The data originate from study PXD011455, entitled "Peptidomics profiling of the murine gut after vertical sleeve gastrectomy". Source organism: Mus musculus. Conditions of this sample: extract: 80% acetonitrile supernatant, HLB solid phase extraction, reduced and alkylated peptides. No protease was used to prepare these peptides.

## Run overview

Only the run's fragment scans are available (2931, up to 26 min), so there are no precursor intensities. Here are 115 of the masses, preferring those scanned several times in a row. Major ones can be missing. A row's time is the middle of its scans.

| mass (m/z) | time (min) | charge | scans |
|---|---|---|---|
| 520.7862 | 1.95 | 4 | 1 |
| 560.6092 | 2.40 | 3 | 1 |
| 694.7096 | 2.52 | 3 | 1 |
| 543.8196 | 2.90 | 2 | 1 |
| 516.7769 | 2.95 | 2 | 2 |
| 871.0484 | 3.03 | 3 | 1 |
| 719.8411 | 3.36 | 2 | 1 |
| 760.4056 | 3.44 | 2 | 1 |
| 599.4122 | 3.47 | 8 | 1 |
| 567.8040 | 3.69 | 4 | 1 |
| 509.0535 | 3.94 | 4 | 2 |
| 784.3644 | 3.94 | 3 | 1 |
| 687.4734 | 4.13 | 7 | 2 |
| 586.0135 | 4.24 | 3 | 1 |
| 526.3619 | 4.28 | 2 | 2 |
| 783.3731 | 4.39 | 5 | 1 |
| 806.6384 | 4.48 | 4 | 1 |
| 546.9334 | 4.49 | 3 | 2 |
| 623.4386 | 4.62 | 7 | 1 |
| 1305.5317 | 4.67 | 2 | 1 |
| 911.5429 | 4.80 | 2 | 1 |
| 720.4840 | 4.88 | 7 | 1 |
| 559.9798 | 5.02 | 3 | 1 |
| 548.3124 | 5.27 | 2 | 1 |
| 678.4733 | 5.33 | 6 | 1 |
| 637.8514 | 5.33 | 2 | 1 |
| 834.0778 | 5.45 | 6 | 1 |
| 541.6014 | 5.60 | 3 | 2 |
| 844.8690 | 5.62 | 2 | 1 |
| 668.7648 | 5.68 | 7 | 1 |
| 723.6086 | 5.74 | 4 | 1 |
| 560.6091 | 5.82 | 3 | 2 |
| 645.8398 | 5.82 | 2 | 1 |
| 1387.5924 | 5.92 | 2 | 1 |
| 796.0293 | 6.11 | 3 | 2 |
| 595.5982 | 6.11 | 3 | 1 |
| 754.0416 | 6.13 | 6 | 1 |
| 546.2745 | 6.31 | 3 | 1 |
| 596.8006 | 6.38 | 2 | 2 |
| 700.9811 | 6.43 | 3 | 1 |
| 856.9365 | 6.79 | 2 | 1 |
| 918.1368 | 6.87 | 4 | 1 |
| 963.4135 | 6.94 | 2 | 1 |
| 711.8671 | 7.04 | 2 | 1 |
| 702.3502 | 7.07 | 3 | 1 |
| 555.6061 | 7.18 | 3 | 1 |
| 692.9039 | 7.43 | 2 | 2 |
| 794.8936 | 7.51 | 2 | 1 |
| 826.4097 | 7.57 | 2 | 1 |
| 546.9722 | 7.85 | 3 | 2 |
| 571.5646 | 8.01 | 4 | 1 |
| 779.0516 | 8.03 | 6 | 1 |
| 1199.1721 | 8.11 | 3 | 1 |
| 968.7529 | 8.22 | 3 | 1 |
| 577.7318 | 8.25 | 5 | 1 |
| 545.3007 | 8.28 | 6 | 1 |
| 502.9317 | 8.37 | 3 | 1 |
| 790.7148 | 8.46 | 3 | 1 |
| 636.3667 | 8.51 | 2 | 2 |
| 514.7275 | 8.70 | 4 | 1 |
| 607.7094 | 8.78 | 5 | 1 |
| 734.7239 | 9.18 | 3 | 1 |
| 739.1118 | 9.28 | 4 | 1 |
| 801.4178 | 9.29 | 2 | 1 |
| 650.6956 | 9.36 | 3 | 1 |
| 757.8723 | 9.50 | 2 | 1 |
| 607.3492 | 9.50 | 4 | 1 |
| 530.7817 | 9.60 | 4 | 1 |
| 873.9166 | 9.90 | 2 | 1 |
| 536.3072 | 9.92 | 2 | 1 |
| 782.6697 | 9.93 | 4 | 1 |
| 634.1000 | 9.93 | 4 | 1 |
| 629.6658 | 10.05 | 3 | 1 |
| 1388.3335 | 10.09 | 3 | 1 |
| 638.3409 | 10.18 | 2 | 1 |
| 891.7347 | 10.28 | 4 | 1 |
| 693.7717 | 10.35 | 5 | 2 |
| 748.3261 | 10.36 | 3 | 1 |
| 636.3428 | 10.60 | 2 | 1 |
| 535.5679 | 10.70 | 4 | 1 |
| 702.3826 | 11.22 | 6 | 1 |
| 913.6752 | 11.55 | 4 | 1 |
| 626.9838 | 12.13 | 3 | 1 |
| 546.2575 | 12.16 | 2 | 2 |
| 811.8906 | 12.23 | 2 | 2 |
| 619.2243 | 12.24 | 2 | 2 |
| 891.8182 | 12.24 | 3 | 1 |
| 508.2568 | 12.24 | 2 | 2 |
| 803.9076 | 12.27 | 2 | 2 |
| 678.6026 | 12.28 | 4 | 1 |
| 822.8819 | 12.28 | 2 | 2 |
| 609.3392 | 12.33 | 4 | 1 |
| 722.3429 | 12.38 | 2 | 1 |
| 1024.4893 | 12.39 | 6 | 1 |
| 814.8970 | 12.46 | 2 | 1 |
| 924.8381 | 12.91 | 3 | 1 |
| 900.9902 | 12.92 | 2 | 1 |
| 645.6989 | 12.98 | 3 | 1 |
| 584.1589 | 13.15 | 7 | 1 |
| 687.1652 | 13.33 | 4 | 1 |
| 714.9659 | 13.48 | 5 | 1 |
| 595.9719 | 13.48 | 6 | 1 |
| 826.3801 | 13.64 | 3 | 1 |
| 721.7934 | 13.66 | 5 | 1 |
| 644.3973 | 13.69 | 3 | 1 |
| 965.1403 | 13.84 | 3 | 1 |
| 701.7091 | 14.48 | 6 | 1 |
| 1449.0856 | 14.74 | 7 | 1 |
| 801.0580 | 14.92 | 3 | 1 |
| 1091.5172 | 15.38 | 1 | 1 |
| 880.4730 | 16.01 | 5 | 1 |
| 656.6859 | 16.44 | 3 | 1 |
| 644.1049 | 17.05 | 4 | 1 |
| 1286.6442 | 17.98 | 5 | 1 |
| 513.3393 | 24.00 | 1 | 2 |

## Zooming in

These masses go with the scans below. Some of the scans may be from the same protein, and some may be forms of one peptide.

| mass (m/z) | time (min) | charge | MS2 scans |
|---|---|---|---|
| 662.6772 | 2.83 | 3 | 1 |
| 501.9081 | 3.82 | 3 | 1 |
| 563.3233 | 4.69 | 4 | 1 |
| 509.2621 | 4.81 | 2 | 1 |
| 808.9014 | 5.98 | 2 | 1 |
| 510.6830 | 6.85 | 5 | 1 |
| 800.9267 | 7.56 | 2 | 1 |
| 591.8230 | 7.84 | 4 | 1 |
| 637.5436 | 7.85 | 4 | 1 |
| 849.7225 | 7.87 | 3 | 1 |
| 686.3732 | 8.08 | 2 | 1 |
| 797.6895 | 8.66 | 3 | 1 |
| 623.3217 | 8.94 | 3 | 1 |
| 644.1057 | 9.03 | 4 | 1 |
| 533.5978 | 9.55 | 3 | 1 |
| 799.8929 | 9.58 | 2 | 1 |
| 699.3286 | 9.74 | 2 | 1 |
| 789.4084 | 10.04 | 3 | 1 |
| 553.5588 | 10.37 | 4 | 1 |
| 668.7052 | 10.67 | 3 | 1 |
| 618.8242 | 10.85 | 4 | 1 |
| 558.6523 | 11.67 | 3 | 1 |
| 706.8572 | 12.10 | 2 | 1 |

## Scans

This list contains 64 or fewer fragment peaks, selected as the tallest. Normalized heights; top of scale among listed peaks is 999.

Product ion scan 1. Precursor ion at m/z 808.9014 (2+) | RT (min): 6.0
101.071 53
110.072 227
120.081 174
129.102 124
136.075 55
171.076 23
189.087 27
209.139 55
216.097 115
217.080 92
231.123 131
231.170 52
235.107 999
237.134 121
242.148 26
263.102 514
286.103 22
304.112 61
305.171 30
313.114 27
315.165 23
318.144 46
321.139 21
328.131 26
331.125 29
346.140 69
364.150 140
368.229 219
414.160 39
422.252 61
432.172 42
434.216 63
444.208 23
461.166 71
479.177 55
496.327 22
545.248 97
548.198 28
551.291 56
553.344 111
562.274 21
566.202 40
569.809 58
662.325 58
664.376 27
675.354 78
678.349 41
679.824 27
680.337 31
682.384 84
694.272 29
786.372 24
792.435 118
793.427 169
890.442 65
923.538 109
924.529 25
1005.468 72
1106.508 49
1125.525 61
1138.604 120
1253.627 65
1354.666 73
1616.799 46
Likeliest peptide: DFTDSQLQEGKHVI
Certainty: secure, 99%
Runners-up: -
Source protein: Transgelin (Tagln, P37804)
Ions assigned:
Imm-Q 101.071
Imm-H 110.072
Imm-F 120.081
internal TD-CO 189.087
internal HV-CO 209.139
internal SQ 216.097
internal TD 217.080
y2 231.170
a2 235.107
internal HV 237.134
internal QL 242.148
b2 263.102
internal TDS-H2O 286.103
internal TDS 304.112
internal DSQ-H2O 313.114
internal EGK 315.165
internal DSQ 331.125
b3-H2O 346.140
b3 364.150
y3 368.229
internal GKHV 422.252
internal TDSQ 432.172
internal DSQL 444.208
b4-H2O 461.166
b4 479.177
y4 496.327
b5-H2O 548.198
y5 553.344
b5 566.202
y10²⁺ 569.809
y6-H2O 664.376
y6 682.384
b6 694.272
y7-H2O 792.435
y7-NH3 793.427
y8 923.538
y10 1138.604
y11 1253.627
prec 1616.799

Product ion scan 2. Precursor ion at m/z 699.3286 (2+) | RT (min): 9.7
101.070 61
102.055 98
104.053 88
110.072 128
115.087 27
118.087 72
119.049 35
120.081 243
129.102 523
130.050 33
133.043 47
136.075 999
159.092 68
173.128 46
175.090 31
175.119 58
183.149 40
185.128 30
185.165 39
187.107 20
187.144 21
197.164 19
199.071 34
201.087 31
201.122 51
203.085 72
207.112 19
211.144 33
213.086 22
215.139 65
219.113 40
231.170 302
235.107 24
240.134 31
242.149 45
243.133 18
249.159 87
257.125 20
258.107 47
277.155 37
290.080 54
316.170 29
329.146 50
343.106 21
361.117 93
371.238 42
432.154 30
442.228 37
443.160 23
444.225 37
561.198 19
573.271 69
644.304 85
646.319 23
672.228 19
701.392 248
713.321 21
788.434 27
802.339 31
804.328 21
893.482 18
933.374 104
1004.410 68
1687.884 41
Likeliest peptide: MALQEAC[Carbamidomethyl]EAYLV
Certainty: secure, 99%
Runners-up: -
Source protein: Histone H3.1 (H3c1, P68433)
Ions assigned:
Imm-Q 101.070
Imm-E 102.055
Imm-M 104.053
y1 118.087
Imm-C(cam) 133.043
Imm-Y 136.075
a2 175.090
internal AL 185.128
internal EA 201.087
b2 203.085
internal AY-CO 207.112
y2 231.170
internal AY 235.107
internal LQ 242.149
internal YL-CO 249.159
internal QE 258.107
internal YL 277.155
internal C[Carbamidomethyl]E 290.080
b3 316.170
internal QEA 329.146
internal EAC[Carbamidomethyl]-H2O 343.106
internal EAC[Carbamidomethyl] 361.117
internal AC[Carbamidomethyl]EA 432.154
internal ALQE 442.228
b4 444.225
b5 573.271
b6 644.304
b7 804.328
b8 933.374
b9 1004.410

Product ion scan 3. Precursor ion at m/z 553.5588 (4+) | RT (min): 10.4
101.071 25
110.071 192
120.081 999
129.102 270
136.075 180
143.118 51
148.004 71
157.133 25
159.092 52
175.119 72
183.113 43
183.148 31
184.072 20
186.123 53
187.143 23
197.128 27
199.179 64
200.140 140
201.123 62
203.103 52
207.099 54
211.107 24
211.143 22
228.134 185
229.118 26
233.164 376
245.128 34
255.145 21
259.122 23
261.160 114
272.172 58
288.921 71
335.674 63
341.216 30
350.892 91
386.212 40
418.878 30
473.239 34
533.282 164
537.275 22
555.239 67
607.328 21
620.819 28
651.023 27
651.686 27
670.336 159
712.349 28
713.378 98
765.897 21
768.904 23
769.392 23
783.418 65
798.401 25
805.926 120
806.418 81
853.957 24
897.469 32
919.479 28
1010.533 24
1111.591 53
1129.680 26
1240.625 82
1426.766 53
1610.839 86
Likeliest peptide: FLINLGQGKETLNLHFNPR
Certainty: secure, 99%
Runners-up: -
Source protein: Galectin-2 (Lgals2, Q9CQW5)
Ions assigned:
Imm-Q 101.071
Imm-H 110.071
Imm-F 120.081
y1 175.119
internal GK 186.123
internal IN-CO 200.140
internal IN 228.134
a2 233.164
y2-NH3 255.145
b2 261.160
y2 272.172
y5²⁺ 335.674
internal LIN 341.216
y3 386.212
y4 533.282
y10²⁺ 620.819
y17³⁺ 651.023
y5 670.336
y12²⁺ 713.378
y13-NH3²⁺ 768.904
y6 783.418
y14²⁺ 805.926
y15-NH3²⁺ 853.957
y7 897.469
y16²⁺ 919.479
y8 1010.533
y9 1111.591
y10 1240.625
y14 1610.839

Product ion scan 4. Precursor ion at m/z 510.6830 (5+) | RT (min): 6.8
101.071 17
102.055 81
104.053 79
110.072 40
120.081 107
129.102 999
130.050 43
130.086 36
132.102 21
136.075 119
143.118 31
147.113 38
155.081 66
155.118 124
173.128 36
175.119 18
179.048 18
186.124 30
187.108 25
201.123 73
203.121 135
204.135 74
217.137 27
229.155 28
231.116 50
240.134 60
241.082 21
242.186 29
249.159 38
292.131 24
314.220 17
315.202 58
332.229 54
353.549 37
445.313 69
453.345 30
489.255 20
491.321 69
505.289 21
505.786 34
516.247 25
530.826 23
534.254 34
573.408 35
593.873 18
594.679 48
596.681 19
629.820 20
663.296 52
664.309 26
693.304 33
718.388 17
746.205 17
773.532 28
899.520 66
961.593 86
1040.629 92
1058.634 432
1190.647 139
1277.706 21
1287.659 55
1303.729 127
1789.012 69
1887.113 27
Likeliest peptide: [Acetyl]-SEKFEVKDLNMKPGMSLKIKGK
Certainty: secure, 99%
Runners-up: -
Source protein: Galectin-2 (Lgals2, Q9CQW5)
Ions assigned:
a1 102.055
Imm-M 104.053
Imm-F 120.081
y1-H2O 129.102
b1 130.050
y1-NH3 130.086
y1 147.113
y2-H2O 186.124
y2-NH3 187.108
y2 204.135
b2-H2O 241.082
y3-H2O 314.220
y3-NH3 315.202
y3 332.229
y10³⁺ 353.549
y4 445.313
b4-H2O 516.247
b4 534.254
y5 573.408
y11²⁺ 593.873
y16³⁺ 596.681
b5 663.296
y7 773.532
y9 961.593
y10-H2O 1040.629
y10 1058.634
y17 1887.113

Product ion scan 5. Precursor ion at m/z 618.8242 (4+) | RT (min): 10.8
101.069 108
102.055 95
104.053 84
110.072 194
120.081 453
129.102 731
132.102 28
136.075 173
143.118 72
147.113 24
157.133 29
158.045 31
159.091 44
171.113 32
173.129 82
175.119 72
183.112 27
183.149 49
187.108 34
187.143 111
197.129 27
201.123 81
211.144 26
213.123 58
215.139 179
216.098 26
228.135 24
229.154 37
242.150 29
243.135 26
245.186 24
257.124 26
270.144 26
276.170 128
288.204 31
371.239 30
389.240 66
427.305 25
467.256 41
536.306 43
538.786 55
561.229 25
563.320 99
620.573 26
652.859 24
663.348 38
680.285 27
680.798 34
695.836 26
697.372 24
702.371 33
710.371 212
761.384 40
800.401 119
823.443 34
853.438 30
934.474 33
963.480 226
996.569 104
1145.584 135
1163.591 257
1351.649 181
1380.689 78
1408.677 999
Likeliest peptide: LGHNQLHYLSMGGLQISSFKLE
Certainty: secure, 99%
Runners-up: -
Source protein: Galectin-2 (Lgals2, Q9CQW5)
Ions assigned:
Imm-E 102.055
Imm-M 104.053
Imm-H 110.072
Imm-F 120.081
Imm-Y 136.075
a2 143.118
b2 171.113
internal LS-CO 173.129
internal LS-H2O 183.112
internal LS 201.123
internal GGL 228.135
internal QL 242.150
y2-H2O 243.135
internal FK 276.170
y3 389.240
y8-H2O²⁺ 467.256
y4 536.306
b9²⁺ 538.786
b6 663.348
b13-H2O²⁺ 695.836
y6 710.371
b14²⁺ 761.384
y7 823.443
y8-NH3 934.474
b8 963.480
b10-H2O 1145.584
b10 1163.591
b12 1351.649
a13 1380.689
b13 1408.677

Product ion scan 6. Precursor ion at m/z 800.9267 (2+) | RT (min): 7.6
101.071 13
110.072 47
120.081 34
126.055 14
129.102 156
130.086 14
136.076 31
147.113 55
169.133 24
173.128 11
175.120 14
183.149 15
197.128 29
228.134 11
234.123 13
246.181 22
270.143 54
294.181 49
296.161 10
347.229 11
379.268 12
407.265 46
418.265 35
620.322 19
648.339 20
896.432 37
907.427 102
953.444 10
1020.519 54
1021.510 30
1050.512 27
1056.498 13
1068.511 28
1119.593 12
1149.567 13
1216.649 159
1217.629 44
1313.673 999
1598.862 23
Likeliest peptide: SSLPPVLGTESDATVK
Certainty: secure, 99%
Runners-up: -
Source protein: Myosin light chain kinase, smooth muscle (Mylk, Q6PDN3)
Ions assigned:
y1-H2O 129.102
y1-NH3 130.086
y1 147.113
internal PV-CO 169.133
internal PV 197.128
y2 246.181
b3-H2O 270.143
internal PPV 294.181
y3 347.229
internal LPPV 407.265
y4 418.265
y6 620.322
y13-H2O²⁺ 648.339
y9 907.427
y10 1020.519
y11 1119.593
y12 1216.649

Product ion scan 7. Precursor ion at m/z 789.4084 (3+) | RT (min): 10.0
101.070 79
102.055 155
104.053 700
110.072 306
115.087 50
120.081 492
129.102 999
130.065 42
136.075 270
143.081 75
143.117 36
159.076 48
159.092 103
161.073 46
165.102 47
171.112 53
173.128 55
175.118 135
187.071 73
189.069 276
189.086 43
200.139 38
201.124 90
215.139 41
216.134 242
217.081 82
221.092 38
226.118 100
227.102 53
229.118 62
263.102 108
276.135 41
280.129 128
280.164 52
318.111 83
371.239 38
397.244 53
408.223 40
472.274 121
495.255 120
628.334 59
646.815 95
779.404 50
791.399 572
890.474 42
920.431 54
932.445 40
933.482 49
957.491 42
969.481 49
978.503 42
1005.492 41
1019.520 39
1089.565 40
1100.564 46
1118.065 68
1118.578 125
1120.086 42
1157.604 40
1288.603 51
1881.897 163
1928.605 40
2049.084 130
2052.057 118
Likeliest peptide: MGESDDSILRLAKADGIVSKNF
Certainty: probable, 90%
Runners-up: -
Source protein: Small ribosomal subunit protein eS21 (Rps21, Q9CQR2)
Ions assigned:
Imm-E 102.055
Imm-M 104.053
Imm-F 120.081
a2 161.073
b2 189.069
y2-NH3 263.102
y2 280.129
b3 318.111
y3 408.223
y4 495.255
y20²⁺ 1089.565
y19 2049.084

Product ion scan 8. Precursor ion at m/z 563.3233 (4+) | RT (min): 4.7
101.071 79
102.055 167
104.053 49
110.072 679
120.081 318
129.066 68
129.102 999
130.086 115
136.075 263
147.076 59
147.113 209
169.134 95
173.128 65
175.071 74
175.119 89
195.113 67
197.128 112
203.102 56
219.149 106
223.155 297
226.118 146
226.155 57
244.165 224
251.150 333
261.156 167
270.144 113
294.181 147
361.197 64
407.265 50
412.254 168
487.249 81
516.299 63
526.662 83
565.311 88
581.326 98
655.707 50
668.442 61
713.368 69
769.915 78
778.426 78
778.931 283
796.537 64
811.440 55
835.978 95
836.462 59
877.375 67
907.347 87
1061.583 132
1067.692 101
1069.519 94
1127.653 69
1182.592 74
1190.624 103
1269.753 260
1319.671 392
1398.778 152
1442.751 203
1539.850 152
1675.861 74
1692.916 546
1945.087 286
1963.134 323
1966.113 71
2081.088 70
Relative to scan 6, the neutral mass is about 649.43 Da heavier. Shared peaks include scan 6's y1. Shifted by that mass: that scan's y4 to 1067.692 (y10 here), y6 to 1269.753 (y12 here).
Likeliest peptide: SSLPPVLGTESDATVKKKPAPK
Certainty: secure, 99%
Runners-up: -
Source protein: Myosin light chain kinase, smooth muscle (Mylk, Q6PDN3)
Ions assigned:
Imm-E 102.055
y1-H2O 129.102
y1-NH3 130.086
a2 147.076
y1 147.113
b2 175.071
y2-H2O 226.155
y2 244.165
b3-H2O 270.144
internal PPV 294.181
internal LPPV 407.265
y4 412.254
b6 581.326
y6 668.442
y15²⁺ 778.931
y7 796.537
y10 1067.692
y12 1269.753
y13 1398.778
y15-NH3 1539.850
b17-H2O 1692.916
y19-H2O 1945.087
y19 1963.134

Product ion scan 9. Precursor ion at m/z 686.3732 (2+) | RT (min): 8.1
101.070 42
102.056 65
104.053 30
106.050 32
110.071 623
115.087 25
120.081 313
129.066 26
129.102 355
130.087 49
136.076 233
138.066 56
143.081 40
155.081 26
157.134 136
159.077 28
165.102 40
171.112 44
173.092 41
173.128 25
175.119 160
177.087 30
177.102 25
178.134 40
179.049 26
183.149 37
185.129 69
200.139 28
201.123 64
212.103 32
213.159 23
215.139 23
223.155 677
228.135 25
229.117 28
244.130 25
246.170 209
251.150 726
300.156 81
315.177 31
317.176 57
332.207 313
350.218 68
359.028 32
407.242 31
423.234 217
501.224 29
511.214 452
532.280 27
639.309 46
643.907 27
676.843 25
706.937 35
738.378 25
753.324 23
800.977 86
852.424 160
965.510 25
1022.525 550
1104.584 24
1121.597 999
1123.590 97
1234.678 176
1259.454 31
Likeliest peptide: HLVGINVTDFTR
Certainty: secure, 99%
Runners-up: -
Source protein: Myosin-11 (Myh11, O08638)
Ions assigned:
Imm-H 110.071
Imm-F 120.081
internal GI 171.112
internal VT-CO 173.128
y1 175.119
internal IN-CO 200.139
internal VT 201.123
internal LV 213.159
a2 223.155
internal IN 228.135
b2 251.150
b3-H2O 332.207
b3 350.218
b4 407.242
y3 423.234
y5 639.309
y6 738.378
y7 852.424
y8 965.510
y9 1022.525
y10 1121.597
y11 1234.678

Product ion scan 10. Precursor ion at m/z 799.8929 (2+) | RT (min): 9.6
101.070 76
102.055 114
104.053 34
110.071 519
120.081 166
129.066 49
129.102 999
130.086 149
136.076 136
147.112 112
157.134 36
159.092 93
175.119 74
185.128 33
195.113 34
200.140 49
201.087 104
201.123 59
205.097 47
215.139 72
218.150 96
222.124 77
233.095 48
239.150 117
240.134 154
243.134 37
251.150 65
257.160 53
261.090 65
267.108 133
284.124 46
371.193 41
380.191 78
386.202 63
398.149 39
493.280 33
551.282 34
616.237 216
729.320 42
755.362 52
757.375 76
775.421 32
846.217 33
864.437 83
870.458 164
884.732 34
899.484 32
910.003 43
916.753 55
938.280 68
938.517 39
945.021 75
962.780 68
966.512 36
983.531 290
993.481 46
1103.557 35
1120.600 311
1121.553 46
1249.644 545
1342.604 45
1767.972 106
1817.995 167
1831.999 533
Likeliest peptide: KQELEEILHEMEA
Certainty: secure, 99%
Runners-up: -
Source protein: Myosin-11 (Myh11, O08638)
Ions assigned:
Imm-Q 101.070
Imm-E 102.055
Imm-M 104.053
Imm-H 110.071
y2-H2O 201.087
b2-H2O 239.150
b2-NH3 240.134
b2 257.160
internal QEL 371.193
internal LHE 380.191
b3 386.202
internal HEM 398.149
y5 616.237
y6 729.320
b12²⁺ 755.362
b6 757.375
b7 870.458
b8-NH3 966.512
b8 983.531
b9-NH3 1103.557
b9 1120.600
b10 1249.644
y11 1342.604

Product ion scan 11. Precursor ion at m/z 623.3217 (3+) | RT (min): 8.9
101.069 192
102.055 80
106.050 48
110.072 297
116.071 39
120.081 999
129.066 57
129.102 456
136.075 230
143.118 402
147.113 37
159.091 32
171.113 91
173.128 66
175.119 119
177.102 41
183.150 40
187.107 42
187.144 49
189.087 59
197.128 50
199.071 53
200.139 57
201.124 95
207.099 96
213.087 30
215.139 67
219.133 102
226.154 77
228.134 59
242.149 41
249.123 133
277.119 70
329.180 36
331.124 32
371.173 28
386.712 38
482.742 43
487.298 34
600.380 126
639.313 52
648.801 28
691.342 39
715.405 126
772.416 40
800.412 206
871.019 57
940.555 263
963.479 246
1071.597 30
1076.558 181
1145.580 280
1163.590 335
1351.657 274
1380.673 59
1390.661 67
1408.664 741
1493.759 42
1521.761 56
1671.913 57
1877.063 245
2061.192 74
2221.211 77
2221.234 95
Against scan 5, the neutral mass is about 604.32 Da lighter. Recurring here: scan 5's b2, b8, b10, b12 and b13. Moved by the same mass: that scan's y6 to 106.050 (y1 here).
Likeliest peptide: LGHNQLHYLSMGGLQIS
Certainty: secure, 99%
Runners-up: -
Source protein: Galectin-2 (Lgals2, Q9CQW5)
Ions assigned:
Imm-Q 101.069
y1 106.050
Imm-H 110.072
Imm-Y 136.075
a2 143.118
b2 171.113
y2-H2O 201.124
y2 219.133
internal GGL 228.134
internal QL 242.149
y3-H2O 329.180
b11-NH3²⁺ 639.313
a7 772.416
b7 800.412
b8 963.479
b9 1076.558
b10-H2O 1145.580
b10 1163.590
b12 1351.657
a13 1380.673
b13-H2O 1390.661
b13 1408.664
a14 1493.759
b14 1521.761

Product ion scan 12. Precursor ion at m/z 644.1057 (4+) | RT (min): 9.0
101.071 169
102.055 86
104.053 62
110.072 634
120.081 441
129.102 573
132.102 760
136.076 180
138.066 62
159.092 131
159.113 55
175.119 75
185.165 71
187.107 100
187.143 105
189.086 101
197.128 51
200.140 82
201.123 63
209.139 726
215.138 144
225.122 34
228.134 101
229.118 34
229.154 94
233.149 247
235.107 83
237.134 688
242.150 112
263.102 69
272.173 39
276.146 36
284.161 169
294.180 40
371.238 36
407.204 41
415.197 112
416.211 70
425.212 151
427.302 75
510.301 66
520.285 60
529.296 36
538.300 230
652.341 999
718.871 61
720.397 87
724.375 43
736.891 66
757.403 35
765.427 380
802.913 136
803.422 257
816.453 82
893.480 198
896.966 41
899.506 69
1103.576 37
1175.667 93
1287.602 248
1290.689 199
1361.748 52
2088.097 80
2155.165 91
Likeliest peptide: HVSTLNIQLSDSKKKLQDFASTI
Certainty: probable, 90%
Runners-up: -
Source protein: Myosin-11 (Myh11, O08638)
Ions assigned:
Imm-Q 101.071
Imm-H 110.072
Imm-F 120.081
y1 132.102
internal VS-CO 159.113
internal VS 187.107
internal ST 189.086
internal LN-CO 200.140
internal LS 201.123
a2 209.139
y2-H2O 215.138
internal LN 228.134
y2 233.149
internal DF-CO 235.107
b2 237.134
internal IQ 242.150
internal DF 263.102
b4-H2O 407.204
internal STLN 416.211
b4 425.212
a5 510.301
b5-H2O 520.285
b5 538.300
b6 652.341
b7 765.427
b8 893.480

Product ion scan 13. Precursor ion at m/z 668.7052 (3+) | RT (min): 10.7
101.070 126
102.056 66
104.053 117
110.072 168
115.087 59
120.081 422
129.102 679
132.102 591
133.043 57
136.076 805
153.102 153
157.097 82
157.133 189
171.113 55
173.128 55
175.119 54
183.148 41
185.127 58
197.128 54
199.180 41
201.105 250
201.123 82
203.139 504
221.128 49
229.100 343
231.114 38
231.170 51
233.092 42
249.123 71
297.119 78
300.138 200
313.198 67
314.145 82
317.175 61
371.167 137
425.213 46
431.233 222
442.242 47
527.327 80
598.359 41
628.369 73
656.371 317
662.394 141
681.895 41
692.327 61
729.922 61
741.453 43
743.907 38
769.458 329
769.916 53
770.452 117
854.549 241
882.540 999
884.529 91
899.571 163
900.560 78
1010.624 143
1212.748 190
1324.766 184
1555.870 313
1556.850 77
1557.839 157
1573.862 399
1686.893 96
Likeliest peptide: GVRLTELLKQGQYSPMAI
Certainty: secure, 99%
Runners-up: -
Source protein: ATP synthase F(1) complex subunit alpha, mitochondrial (Atp5f1a, Q03265)
Ions assigned:
Imm-Q 101.070
Imm-E 102.056
Imm-M 104.053
a2 129.102
y1 132.102
Imm-Y 136.076
b2 157.097
y2-H2O 185.127
internal PM-CO 201.105
y2 203.139
internal PM 229.100
internal PMA 300.138
b3 313.198
internal QGQ 314.145
y4 431.233
internal KQGQ 442.242
b5 527.327
b11²⁺ 598.359
b6 656.371
b12²⁺ 662.394
b7 769.458
a8 854.549
b8 882.540
b9 1010.624
b14-H2O 1555.870
b14-NH3 1556.850
b14 1573.862

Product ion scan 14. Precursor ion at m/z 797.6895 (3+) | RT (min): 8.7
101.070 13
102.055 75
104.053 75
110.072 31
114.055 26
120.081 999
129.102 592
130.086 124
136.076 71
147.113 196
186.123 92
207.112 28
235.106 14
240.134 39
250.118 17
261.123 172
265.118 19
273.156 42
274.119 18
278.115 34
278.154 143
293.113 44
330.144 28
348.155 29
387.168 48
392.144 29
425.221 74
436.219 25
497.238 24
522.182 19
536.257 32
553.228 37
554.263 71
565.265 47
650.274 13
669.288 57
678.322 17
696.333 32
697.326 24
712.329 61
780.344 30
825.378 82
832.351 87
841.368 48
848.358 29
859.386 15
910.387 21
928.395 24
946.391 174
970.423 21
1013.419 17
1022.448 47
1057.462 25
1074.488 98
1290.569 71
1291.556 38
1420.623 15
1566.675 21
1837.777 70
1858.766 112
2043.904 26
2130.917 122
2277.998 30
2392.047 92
Likeliest peptide: [Acetyl]-AFSGKYEFESEKNYDEFMK
Certainty: secure, 99%
Runners-up: -
Source protein: Gastrotropin (Fabp6, P51162)
Ions assigned:
Imm-E 102.055
Imm-M 104.053
b1 114.055
Imm-F 120.081
y1-H2O 129.102
y1-NH3 130.086
Imm-Y 136.076
y1 147.113
internal GK 186.123
internal FS-CO 207.112
internal FS 235.106
internal NY-CO 250.118
b2 261.123
internal YE-CO 265.118
internal SGK 273.156
internal NY 278.115
y2 278.154
internal YE 293.113
b3-H2O 330.144
b3 348.155
b4-H2O 387.168
internal DEF 392.144
y3 425.221
internal SGKY 436.219
internal NYDE 522.182
y4-H2O 536.257
y4 554.263
b11-H2O²⁺ 650.274
y5 669.288
b6-H2O 678.322
b6 696.333
b13²⁺ 780.344
b7 825.378
y6 832.351
y13²⁺ 848.358
b15-H2O²⁺ 910.387
y7-H2O 928.395
y7 946.391
y16²⁺ 1022.448
b17²⁺ 1057.462
y8 1074.488
y10 1290.569
y12 1566.675
b15 1837.777
y14 1858.766
y16 2043.904
y17 2130.917
y18 2277.998

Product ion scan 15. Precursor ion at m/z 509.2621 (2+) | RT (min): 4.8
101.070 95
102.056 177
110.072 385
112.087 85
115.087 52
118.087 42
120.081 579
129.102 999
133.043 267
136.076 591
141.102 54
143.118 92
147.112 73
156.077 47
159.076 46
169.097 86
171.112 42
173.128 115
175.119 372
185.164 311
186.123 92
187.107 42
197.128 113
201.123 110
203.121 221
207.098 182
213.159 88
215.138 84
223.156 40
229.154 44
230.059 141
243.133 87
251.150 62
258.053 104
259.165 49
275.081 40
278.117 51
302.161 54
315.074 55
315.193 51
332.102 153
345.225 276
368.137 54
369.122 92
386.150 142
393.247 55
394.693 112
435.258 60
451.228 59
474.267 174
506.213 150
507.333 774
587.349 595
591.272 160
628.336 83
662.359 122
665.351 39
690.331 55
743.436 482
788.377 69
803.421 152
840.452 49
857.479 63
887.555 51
Likeliest peptide: C[Carbamidomethyl]NGVLEGIR
Certainty: secure, 99%
Runners-up: -
Source protein: Myosin-11 (Myh11, O08638) (or a close relative)
Ions assigned:
Imm-E 102.056
Imm-R-NH3 112.087
a1 133.043
y1 175.119
b2-NH3 258.053
b2 275.081
b3-NH3 315.074
b3 332.102
y3 345.225
y4 474.267
y5 587.349
y7 743.436
y8-NH3 840.452
y8 857.479

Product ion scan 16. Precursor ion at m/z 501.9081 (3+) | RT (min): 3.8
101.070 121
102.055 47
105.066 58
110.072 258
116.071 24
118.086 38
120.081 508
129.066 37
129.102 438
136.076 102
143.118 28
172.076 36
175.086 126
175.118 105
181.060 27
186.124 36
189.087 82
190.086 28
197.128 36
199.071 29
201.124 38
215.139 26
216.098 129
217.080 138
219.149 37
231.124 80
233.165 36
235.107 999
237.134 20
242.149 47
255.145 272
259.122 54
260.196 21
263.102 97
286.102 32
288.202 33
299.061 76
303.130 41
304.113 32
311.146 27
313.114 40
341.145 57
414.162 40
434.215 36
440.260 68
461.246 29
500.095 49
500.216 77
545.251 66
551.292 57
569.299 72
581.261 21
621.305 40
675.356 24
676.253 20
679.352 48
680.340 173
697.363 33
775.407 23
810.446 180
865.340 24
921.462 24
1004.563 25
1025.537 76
Against scan 1, this peptide measures about 113.09 Da lighter. Recurring here: scan 1's b2. Moved by the same mass: that scan's y2 to 118.086 (y1 here), y3 to 255.145 (y2 here), y5 to 440.260 (y4 here), y6 to 569.299 (y5 here), y8 to 810.446 (y7 here).
Likeliest peptide: DFTDSQLQEGKHV
Certainty: secure, 99%
Runners-up: -
Source protein: Transgelin (Tagln, P37804)
Ions assigned:
Imm-Q 101.070
Imm-E 102.055
Imm-H 110.072
y1 118.086
Imm-F 120.081
internal GK 186.124
internal TD-CO 189.087
internal TD-H2O 199.071
internal SQ 216.098
internal TD 217.080
a2 235.107
y2-H2O 237.134
internal QL 242.149
y2 255.145
b2 263.102
internal TDS-H2O 286.102
internal TDS 304.113
y4 440.260
y8-NH3²⁺ 461.246
y5-H2O 551.292
y5 569.299
y11²⁺ 621.305
b6-H2O 676.253
y6-H2O 679.352
y6-NH3 680.340
y6 697.363
y7 810.446
y9 1025.537

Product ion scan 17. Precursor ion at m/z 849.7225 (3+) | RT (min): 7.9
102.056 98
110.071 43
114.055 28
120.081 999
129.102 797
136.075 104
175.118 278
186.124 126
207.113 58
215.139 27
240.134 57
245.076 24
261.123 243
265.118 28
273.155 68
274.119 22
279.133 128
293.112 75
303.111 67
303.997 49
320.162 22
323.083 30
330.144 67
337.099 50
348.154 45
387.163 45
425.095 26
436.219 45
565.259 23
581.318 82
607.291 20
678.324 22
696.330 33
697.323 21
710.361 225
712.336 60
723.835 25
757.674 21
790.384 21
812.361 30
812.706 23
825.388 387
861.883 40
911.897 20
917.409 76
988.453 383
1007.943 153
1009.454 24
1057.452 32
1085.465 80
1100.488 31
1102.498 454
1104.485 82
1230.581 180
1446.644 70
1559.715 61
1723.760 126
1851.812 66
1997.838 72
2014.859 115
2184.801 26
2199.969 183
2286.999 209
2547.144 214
Against scan 14, the neutral mass is about 156.10 Da heavier. Recurring here: that scan's b1, b2, b3, b6, b7 and b17²⁺. Shifted by that mass: that scan's y3 to 581.318 (y4 here), y4 to 710.361 (y5 here), y6 to 988.453 (y7 here), y7 to 1102.498 (y8 here), y8 to 1230.581 (y9 here).
Likeliest peptide: [Acetyl]-AFSGKYEFESEKNYDEFMKR
Certainty: secure, 99%
Runners-up: -
Source protein: Gastrotropin (Fabp6, P51162)
Ions assigned:
Imm-E 102.056
b1 114.055
Imm-F 120.081
Imm-Y 136.075
y1 175.118
internal GK 186.124
internal DE 245.076
b2 261.123
internal YE-CO 265.118
internal SGK 273.155
internal YE 293.112
a3 320.162
b3-H2O 330.144
b3 348.154
b4-H2O 387.163
internal SGKY 436.219
y4 581.318
y9-NH3²⁺ 607.291
b6-H2O 678.324
b6 696.330
y5 710.361
y11²⁺ 723.835
b7 825.388
b14²⁺ 861.883
y14-H2O²⁺ 917.409
y7 988.453
y15²⁺ 1007.943
b17²⁺ 1057.452
y8-NH3 1085.465
y17²⁺ 1100.488
y8 1102.498
y9 1230.581
y11 1446.644
b13 1559.715
y14 1851.812
y15-NH3 1997.838
y15 2014.859
y17 2199.969
y18 2286.999
prec 2547.144

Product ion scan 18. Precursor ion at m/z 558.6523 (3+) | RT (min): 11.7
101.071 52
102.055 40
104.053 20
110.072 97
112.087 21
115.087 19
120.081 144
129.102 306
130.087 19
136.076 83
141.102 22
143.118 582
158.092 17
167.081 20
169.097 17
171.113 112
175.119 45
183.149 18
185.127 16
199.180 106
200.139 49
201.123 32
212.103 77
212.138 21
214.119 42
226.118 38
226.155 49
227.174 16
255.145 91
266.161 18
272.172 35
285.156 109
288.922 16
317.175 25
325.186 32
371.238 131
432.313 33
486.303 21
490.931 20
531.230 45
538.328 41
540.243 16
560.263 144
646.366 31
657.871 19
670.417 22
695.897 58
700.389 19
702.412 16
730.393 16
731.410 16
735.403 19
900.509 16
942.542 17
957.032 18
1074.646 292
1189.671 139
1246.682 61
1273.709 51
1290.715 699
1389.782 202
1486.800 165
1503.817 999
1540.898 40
Likeliest peptide: GINVTDFTRAILTPR
Certainty: secure, 99%
Runners-up: -
Source protein: Myosin-11 (Myh11, O08638)
Ions assigned:
Imm-R-NH3 112.087
Imm-F 120.081
a2 143.118
y1-NH3 158.092
b2 171.113
y1 175.119
internal AI 185.127
internal IL-CO 199.180
internal VT 201.123
internal NV 214.119
internal IL 227.174
y2-NH3 255.145
y2 272.172
b3 285.156
y4 486.303
y9 1074.646
y10 1189.671
y11 1290.715
y12 1389.782
y13-NH3 1486.800
y13 1503.817

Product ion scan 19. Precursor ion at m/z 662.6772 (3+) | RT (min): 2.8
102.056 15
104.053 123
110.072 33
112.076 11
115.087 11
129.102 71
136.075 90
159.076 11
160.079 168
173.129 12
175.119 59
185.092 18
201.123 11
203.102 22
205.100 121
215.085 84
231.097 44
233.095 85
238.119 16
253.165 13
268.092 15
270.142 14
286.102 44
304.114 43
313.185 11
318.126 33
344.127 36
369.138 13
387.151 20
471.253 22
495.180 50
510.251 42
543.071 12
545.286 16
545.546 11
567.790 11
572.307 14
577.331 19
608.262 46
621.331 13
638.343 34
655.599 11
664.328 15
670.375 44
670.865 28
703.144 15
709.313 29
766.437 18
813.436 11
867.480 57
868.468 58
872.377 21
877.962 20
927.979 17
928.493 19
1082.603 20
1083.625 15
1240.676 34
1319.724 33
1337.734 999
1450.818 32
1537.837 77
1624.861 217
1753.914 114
Likeliest peptide: MTESSLPSASKTKKGMFR
Certainty: secure, 99%
Runners-up: -
Source protein: Myosin-11 (Myh11, O08638)
Ions assigned:
Imm-E 102.056
Imm-M 104.053
internal SA 159.076
internal SL-CO 173.129
y1 175.119
internal PS 185.092
internal SL 201.123
internal TE-CO 203.102
a2 205.100
b2-H2O 215.085
internal TE 231.097
b2 233.095
internal ESS-H2O 286.102
internal ESS 304.114
internal TES 318.126
b3-H2O 344.127
internal PSASK 471.253
y4 510.251
y10²⁺ 577.331
y5 638.343
y6 766.437
y7 867.480
y16-H2O²⁺ 868.468
y17²⁺ 927.979
y9 1082.603
y11 1240.676
y12-H2O 1319.724
y12 1337.734
y13 1450.818
y14 1537.837
y15 1624.861
y16 1753.914

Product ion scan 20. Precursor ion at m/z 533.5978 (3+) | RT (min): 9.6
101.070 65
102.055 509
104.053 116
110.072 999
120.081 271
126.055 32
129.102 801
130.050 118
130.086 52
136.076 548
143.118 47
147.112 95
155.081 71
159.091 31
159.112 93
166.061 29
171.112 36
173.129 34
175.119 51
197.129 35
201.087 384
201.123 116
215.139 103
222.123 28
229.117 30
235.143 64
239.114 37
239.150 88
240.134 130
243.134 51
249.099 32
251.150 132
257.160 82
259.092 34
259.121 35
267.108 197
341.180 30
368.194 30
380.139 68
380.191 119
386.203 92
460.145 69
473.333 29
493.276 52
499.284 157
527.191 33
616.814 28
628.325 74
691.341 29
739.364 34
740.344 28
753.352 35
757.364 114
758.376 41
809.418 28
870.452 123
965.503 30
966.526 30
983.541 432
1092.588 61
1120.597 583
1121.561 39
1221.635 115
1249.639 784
Same neutral mass as scan 10, in a different charge state and at about the same time. The peaks in common include that scan's b2, b3, b6, b7, b8, b9 and b10.
Likeliest peptide: KQELEEILHEMEA
Certainty: secure, 99%
Runners-up: -
Source protein: Myosin-11 (Myh11, O08638)
Ions assigned:
Imm-Q 101.070
Imm-E 102.055
Imm-M 104.053
Imm-H 110.072
b2-H2O²⁺ 120.081
y2-H2O 201.087
internal EL-CO 215.139
internal HE-CO 239.114
b2-H2O 239.150
b2-NH3 240.134
internal EL 243.134
internal HE-H2O 249.099
internal LH 251.150
b2 257.160
internal EE 259.092
internal HE 267.108
b3-H2O 368.194
internal LHE 380.191
b3 386.203
internal EILH 493.276
b4 499.284
internal HEME 527.191
b10-NH3²⁺ 616.814
b5 628.325
b6-H2O 739.364
b6-NH3 740.344
b6 757.364
b7 870.452
b8 983.541
b9 1120.597
b10 1249.639

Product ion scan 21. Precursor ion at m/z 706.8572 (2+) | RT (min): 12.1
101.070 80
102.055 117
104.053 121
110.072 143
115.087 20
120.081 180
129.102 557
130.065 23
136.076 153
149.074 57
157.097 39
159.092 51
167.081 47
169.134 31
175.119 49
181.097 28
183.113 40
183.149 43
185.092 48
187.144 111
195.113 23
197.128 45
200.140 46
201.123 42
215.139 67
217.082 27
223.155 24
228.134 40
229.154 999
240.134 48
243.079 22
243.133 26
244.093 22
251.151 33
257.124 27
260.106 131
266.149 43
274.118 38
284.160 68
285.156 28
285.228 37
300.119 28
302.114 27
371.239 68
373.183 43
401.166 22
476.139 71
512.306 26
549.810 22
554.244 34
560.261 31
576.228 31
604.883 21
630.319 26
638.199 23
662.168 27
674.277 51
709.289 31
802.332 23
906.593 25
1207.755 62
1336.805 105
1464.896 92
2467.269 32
Likeliest peptide: DWSEGVQVPSVPI
Certainty: probable, 90%
Runners-up: -
Source protein: Small ribosomal subunit protein uS2 (Rpsa, P14206)
Ions assigned:
Imm-Q 101.070
Imm-E 102.055
Imm-W 159.092
y2 229.154
internal VPS-H2O 266.149
a2 274.118
internal VPS 284.160
internal GVQ 285.156
b2 302.114
y5 512.306
b6 674.277
b7 802.332

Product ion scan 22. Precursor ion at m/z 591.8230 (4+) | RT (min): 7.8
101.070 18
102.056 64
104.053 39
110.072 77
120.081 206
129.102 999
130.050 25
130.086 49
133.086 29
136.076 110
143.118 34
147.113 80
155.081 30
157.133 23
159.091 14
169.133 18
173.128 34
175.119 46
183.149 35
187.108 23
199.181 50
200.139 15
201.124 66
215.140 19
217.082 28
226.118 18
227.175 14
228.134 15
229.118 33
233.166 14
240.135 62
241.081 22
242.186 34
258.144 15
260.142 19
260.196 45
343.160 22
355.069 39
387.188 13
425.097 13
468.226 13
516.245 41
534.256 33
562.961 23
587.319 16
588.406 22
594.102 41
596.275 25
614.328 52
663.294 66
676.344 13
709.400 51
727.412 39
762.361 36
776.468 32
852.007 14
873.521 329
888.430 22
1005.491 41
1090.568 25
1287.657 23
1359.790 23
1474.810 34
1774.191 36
Relative to scan 4, the neutral mass is about 185.12 Da lighter. The peaks in common include scan 4's b1, b4, b5 and y1. Shifted by that mass: that scan's y4 to 260.196 (y2 here), y7 to 588.406 (y5 here), y9 to 776.468 (y7 here), y10 to 873.521 (y8 here).
Likeliest peptide: [Acetyl]-SEKFEVKDLNMKPGMSLKIK
Certainty: secure, 99%
Runners-up: -
Source protein: Galectin-2 (Lgals2, Q9CQW5)
Ions assigned:
a1 102.056
Imm-M 104.053
Imm-F 120.081
y1-H2O 129.102
b1 130.050
y1-NH3 130.086
y1 147.113
b2-H2O 241.081
y2-H2O 242.186
y2 260.196
internal DLN 343.160
b3 387.188
b4-H2O 516.245
b4 534.256
prec-H2O⁴⁺ 587.319
y5 588.406
internal PGMSLK 614.328
b5 663.294
b6 762.361
y7 776.468
y8 873.521
b8 1005.491
y12 1359.790
y13 1474.810

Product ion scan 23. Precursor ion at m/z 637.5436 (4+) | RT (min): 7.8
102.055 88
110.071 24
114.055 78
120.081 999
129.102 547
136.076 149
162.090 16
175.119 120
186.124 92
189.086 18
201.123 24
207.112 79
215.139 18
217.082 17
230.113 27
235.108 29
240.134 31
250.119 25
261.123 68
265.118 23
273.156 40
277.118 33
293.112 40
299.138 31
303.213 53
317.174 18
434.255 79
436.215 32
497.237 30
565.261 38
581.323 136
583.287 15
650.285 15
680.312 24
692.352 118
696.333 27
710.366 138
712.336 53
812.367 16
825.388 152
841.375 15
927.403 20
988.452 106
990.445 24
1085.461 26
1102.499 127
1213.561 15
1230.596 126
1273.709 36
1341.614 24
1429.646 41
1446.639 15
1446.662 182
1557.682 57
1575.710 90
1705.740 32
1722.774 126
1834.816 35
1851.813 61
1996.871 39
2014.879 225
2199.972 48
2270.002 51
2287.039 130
Same neutral mass as scan 17, in a different charge state and at about the same time. Recurring here: scan 17's y5, y7, y8, y9, y11, y14, y15 and y18.
Likeliest peptide: [Acetyl]-AFSGKYEFESEKNYDEFMKR
Certainty: secure, 99%
Runners-up: -
Source protein: Gastrotropin (Fabp6, P51162)
Ions assigned:
Imm-E 102.055
b1 114.055
Imm-F 120.081
Imm-Y 136.076
y1 175.119
internal GK 186.124
internal ES-CO 189.086
internal FS-CO 207.112
internal ES 217.082
internal FS 235.108
b2 261.123
internal YE-CO 265.118
internal SGK 273.156
internal EF 277.118
internal YE 293.112
y2 303.213
y3 434.255
y4 581.323
b11-H2O²⁺ 650.285
y10²⁺ 680.312
y5-H2O 692.352
b6 696.333
y5 710.366
b7 825.388
y7 988.452
y8-NH3 1085.461
y8 1102.499
y9-NH3 1213.561
y9 1230.596
y10-H2O 1341.614
y11-NH3 1429.646
y11 1446.662
y12-H2O 1557.682
y12 1575.710
b14-NH3 1705.740
b14 1722.774
y14 1851.813
y15-H2O 1996.871
y15 2014.879
y18-NH3 2270.002
y18 2287.039

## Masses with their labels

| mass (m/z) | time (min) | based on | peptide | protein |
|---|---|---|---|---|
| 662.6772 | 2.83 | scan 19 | MTESSLPSASKTKKGMFR | Myh11 |
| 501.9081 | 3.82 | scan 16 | DFTDSQLQEGKHV | Tagln |
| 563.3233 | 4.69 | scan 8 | SSLPPVLGTESDATVKKKPAPK | Mylk |
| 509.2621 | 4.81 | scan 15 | C[Carbamidomethyl]NGVLEGIR | Myh11 (or a close relative) |
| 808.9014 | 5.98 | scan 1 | DFTDSQLQEGKHVI | Tagln |
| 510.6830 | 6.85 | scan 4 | [Acetyl]-SEKFEVKDLNMKPGMSLKIKGK | Lgals2 |
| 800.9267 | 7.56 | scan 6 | SSLPPVLGTESDATVK | Mylk |
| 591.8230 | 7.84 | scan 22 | [Acetyl]-SEKFEVKDLNMKPGMSLKIK | Lgals2 |
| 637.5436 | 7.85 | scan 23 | [Acetyl]-AFSGKYEFESEKNYDEFMKR | Fabp6 |
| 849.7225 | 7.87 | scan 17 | [Acetyl]-AFSGKYEFESEKNYDEFMKR | Fabp6 |
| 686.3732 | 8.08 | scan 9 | HLVGINVTDFTR | Myh11 |
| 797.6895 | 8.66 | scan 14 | [Acetyl]-AFSGKYEFESEKNYDEFMK | Fabp6 |
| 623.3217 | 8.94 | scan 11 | LGHNQLHYLSMGGLQIS | Lgals2 |
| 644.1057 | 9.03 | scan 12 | HVSTLNIQLSDSKKKLQDFASTI | Myh11 |
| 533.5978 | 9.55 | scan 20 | KQELEEILHEMEA | Myh11 |
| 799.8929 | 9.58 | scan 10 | KQELEEILHEMEA | Myh11 |
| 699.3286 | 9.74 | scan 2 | MALQEAC[Carbamidomethyl]EAYLV | H3c1 |
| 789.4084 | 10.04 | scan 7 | MGESDDSILRLAKADGIVSKNF | Rps21 |
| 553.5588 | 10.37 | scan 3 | FLINLGQGKETLNLHFNPR | Lgals2 |
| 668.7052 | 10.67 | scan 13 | GVRLTELLKQGQYSPMAI | Atp5f1a |
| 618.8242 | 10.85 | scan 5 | LGHNQLHYLSMGGLQISSFKLE | Lgals2 |
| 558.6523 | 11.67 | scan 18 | GINVTDFTRAILTPR | Myh11 |
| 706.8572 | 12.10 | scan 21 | DWSEGVQVPSVPI | Rpsa |

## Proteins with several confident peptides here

- Scans 1 and 16: 2 peptides of Transgelin (Tagln, P37804). These scans cover residues 162-175 of its 201 residues.
- Scans 3, 4, 5, 11 and 22: 5 peptides of Galectin-2 (Lgals2, Q9CQW5). These scans cover residues 2-23, 31-49 and 109-130 of its 130 residues.
- Scans 6 and 8: 2 peptides of Myosin light chain kinase, smooth muscle (Mylk, Q6PDN3). These scans cover residues 1230-1251 of its 1941 residues.
- Scans 9, 10, 12, 15, 18, 19 and 20: 6 peptides of Myosin-11 (Myh11, O08638). These scans cover residues 383-400, 634-651, 701-709, 917-929 and 1365-1387 of its 1972 residues. 1 of the peptides could also come from a close relative.
- Scans 14, 17 and 23: 2 peptides of Gastrotropin (Fabp6, P51162). These scans cover residues 2-21 of its 128 residues.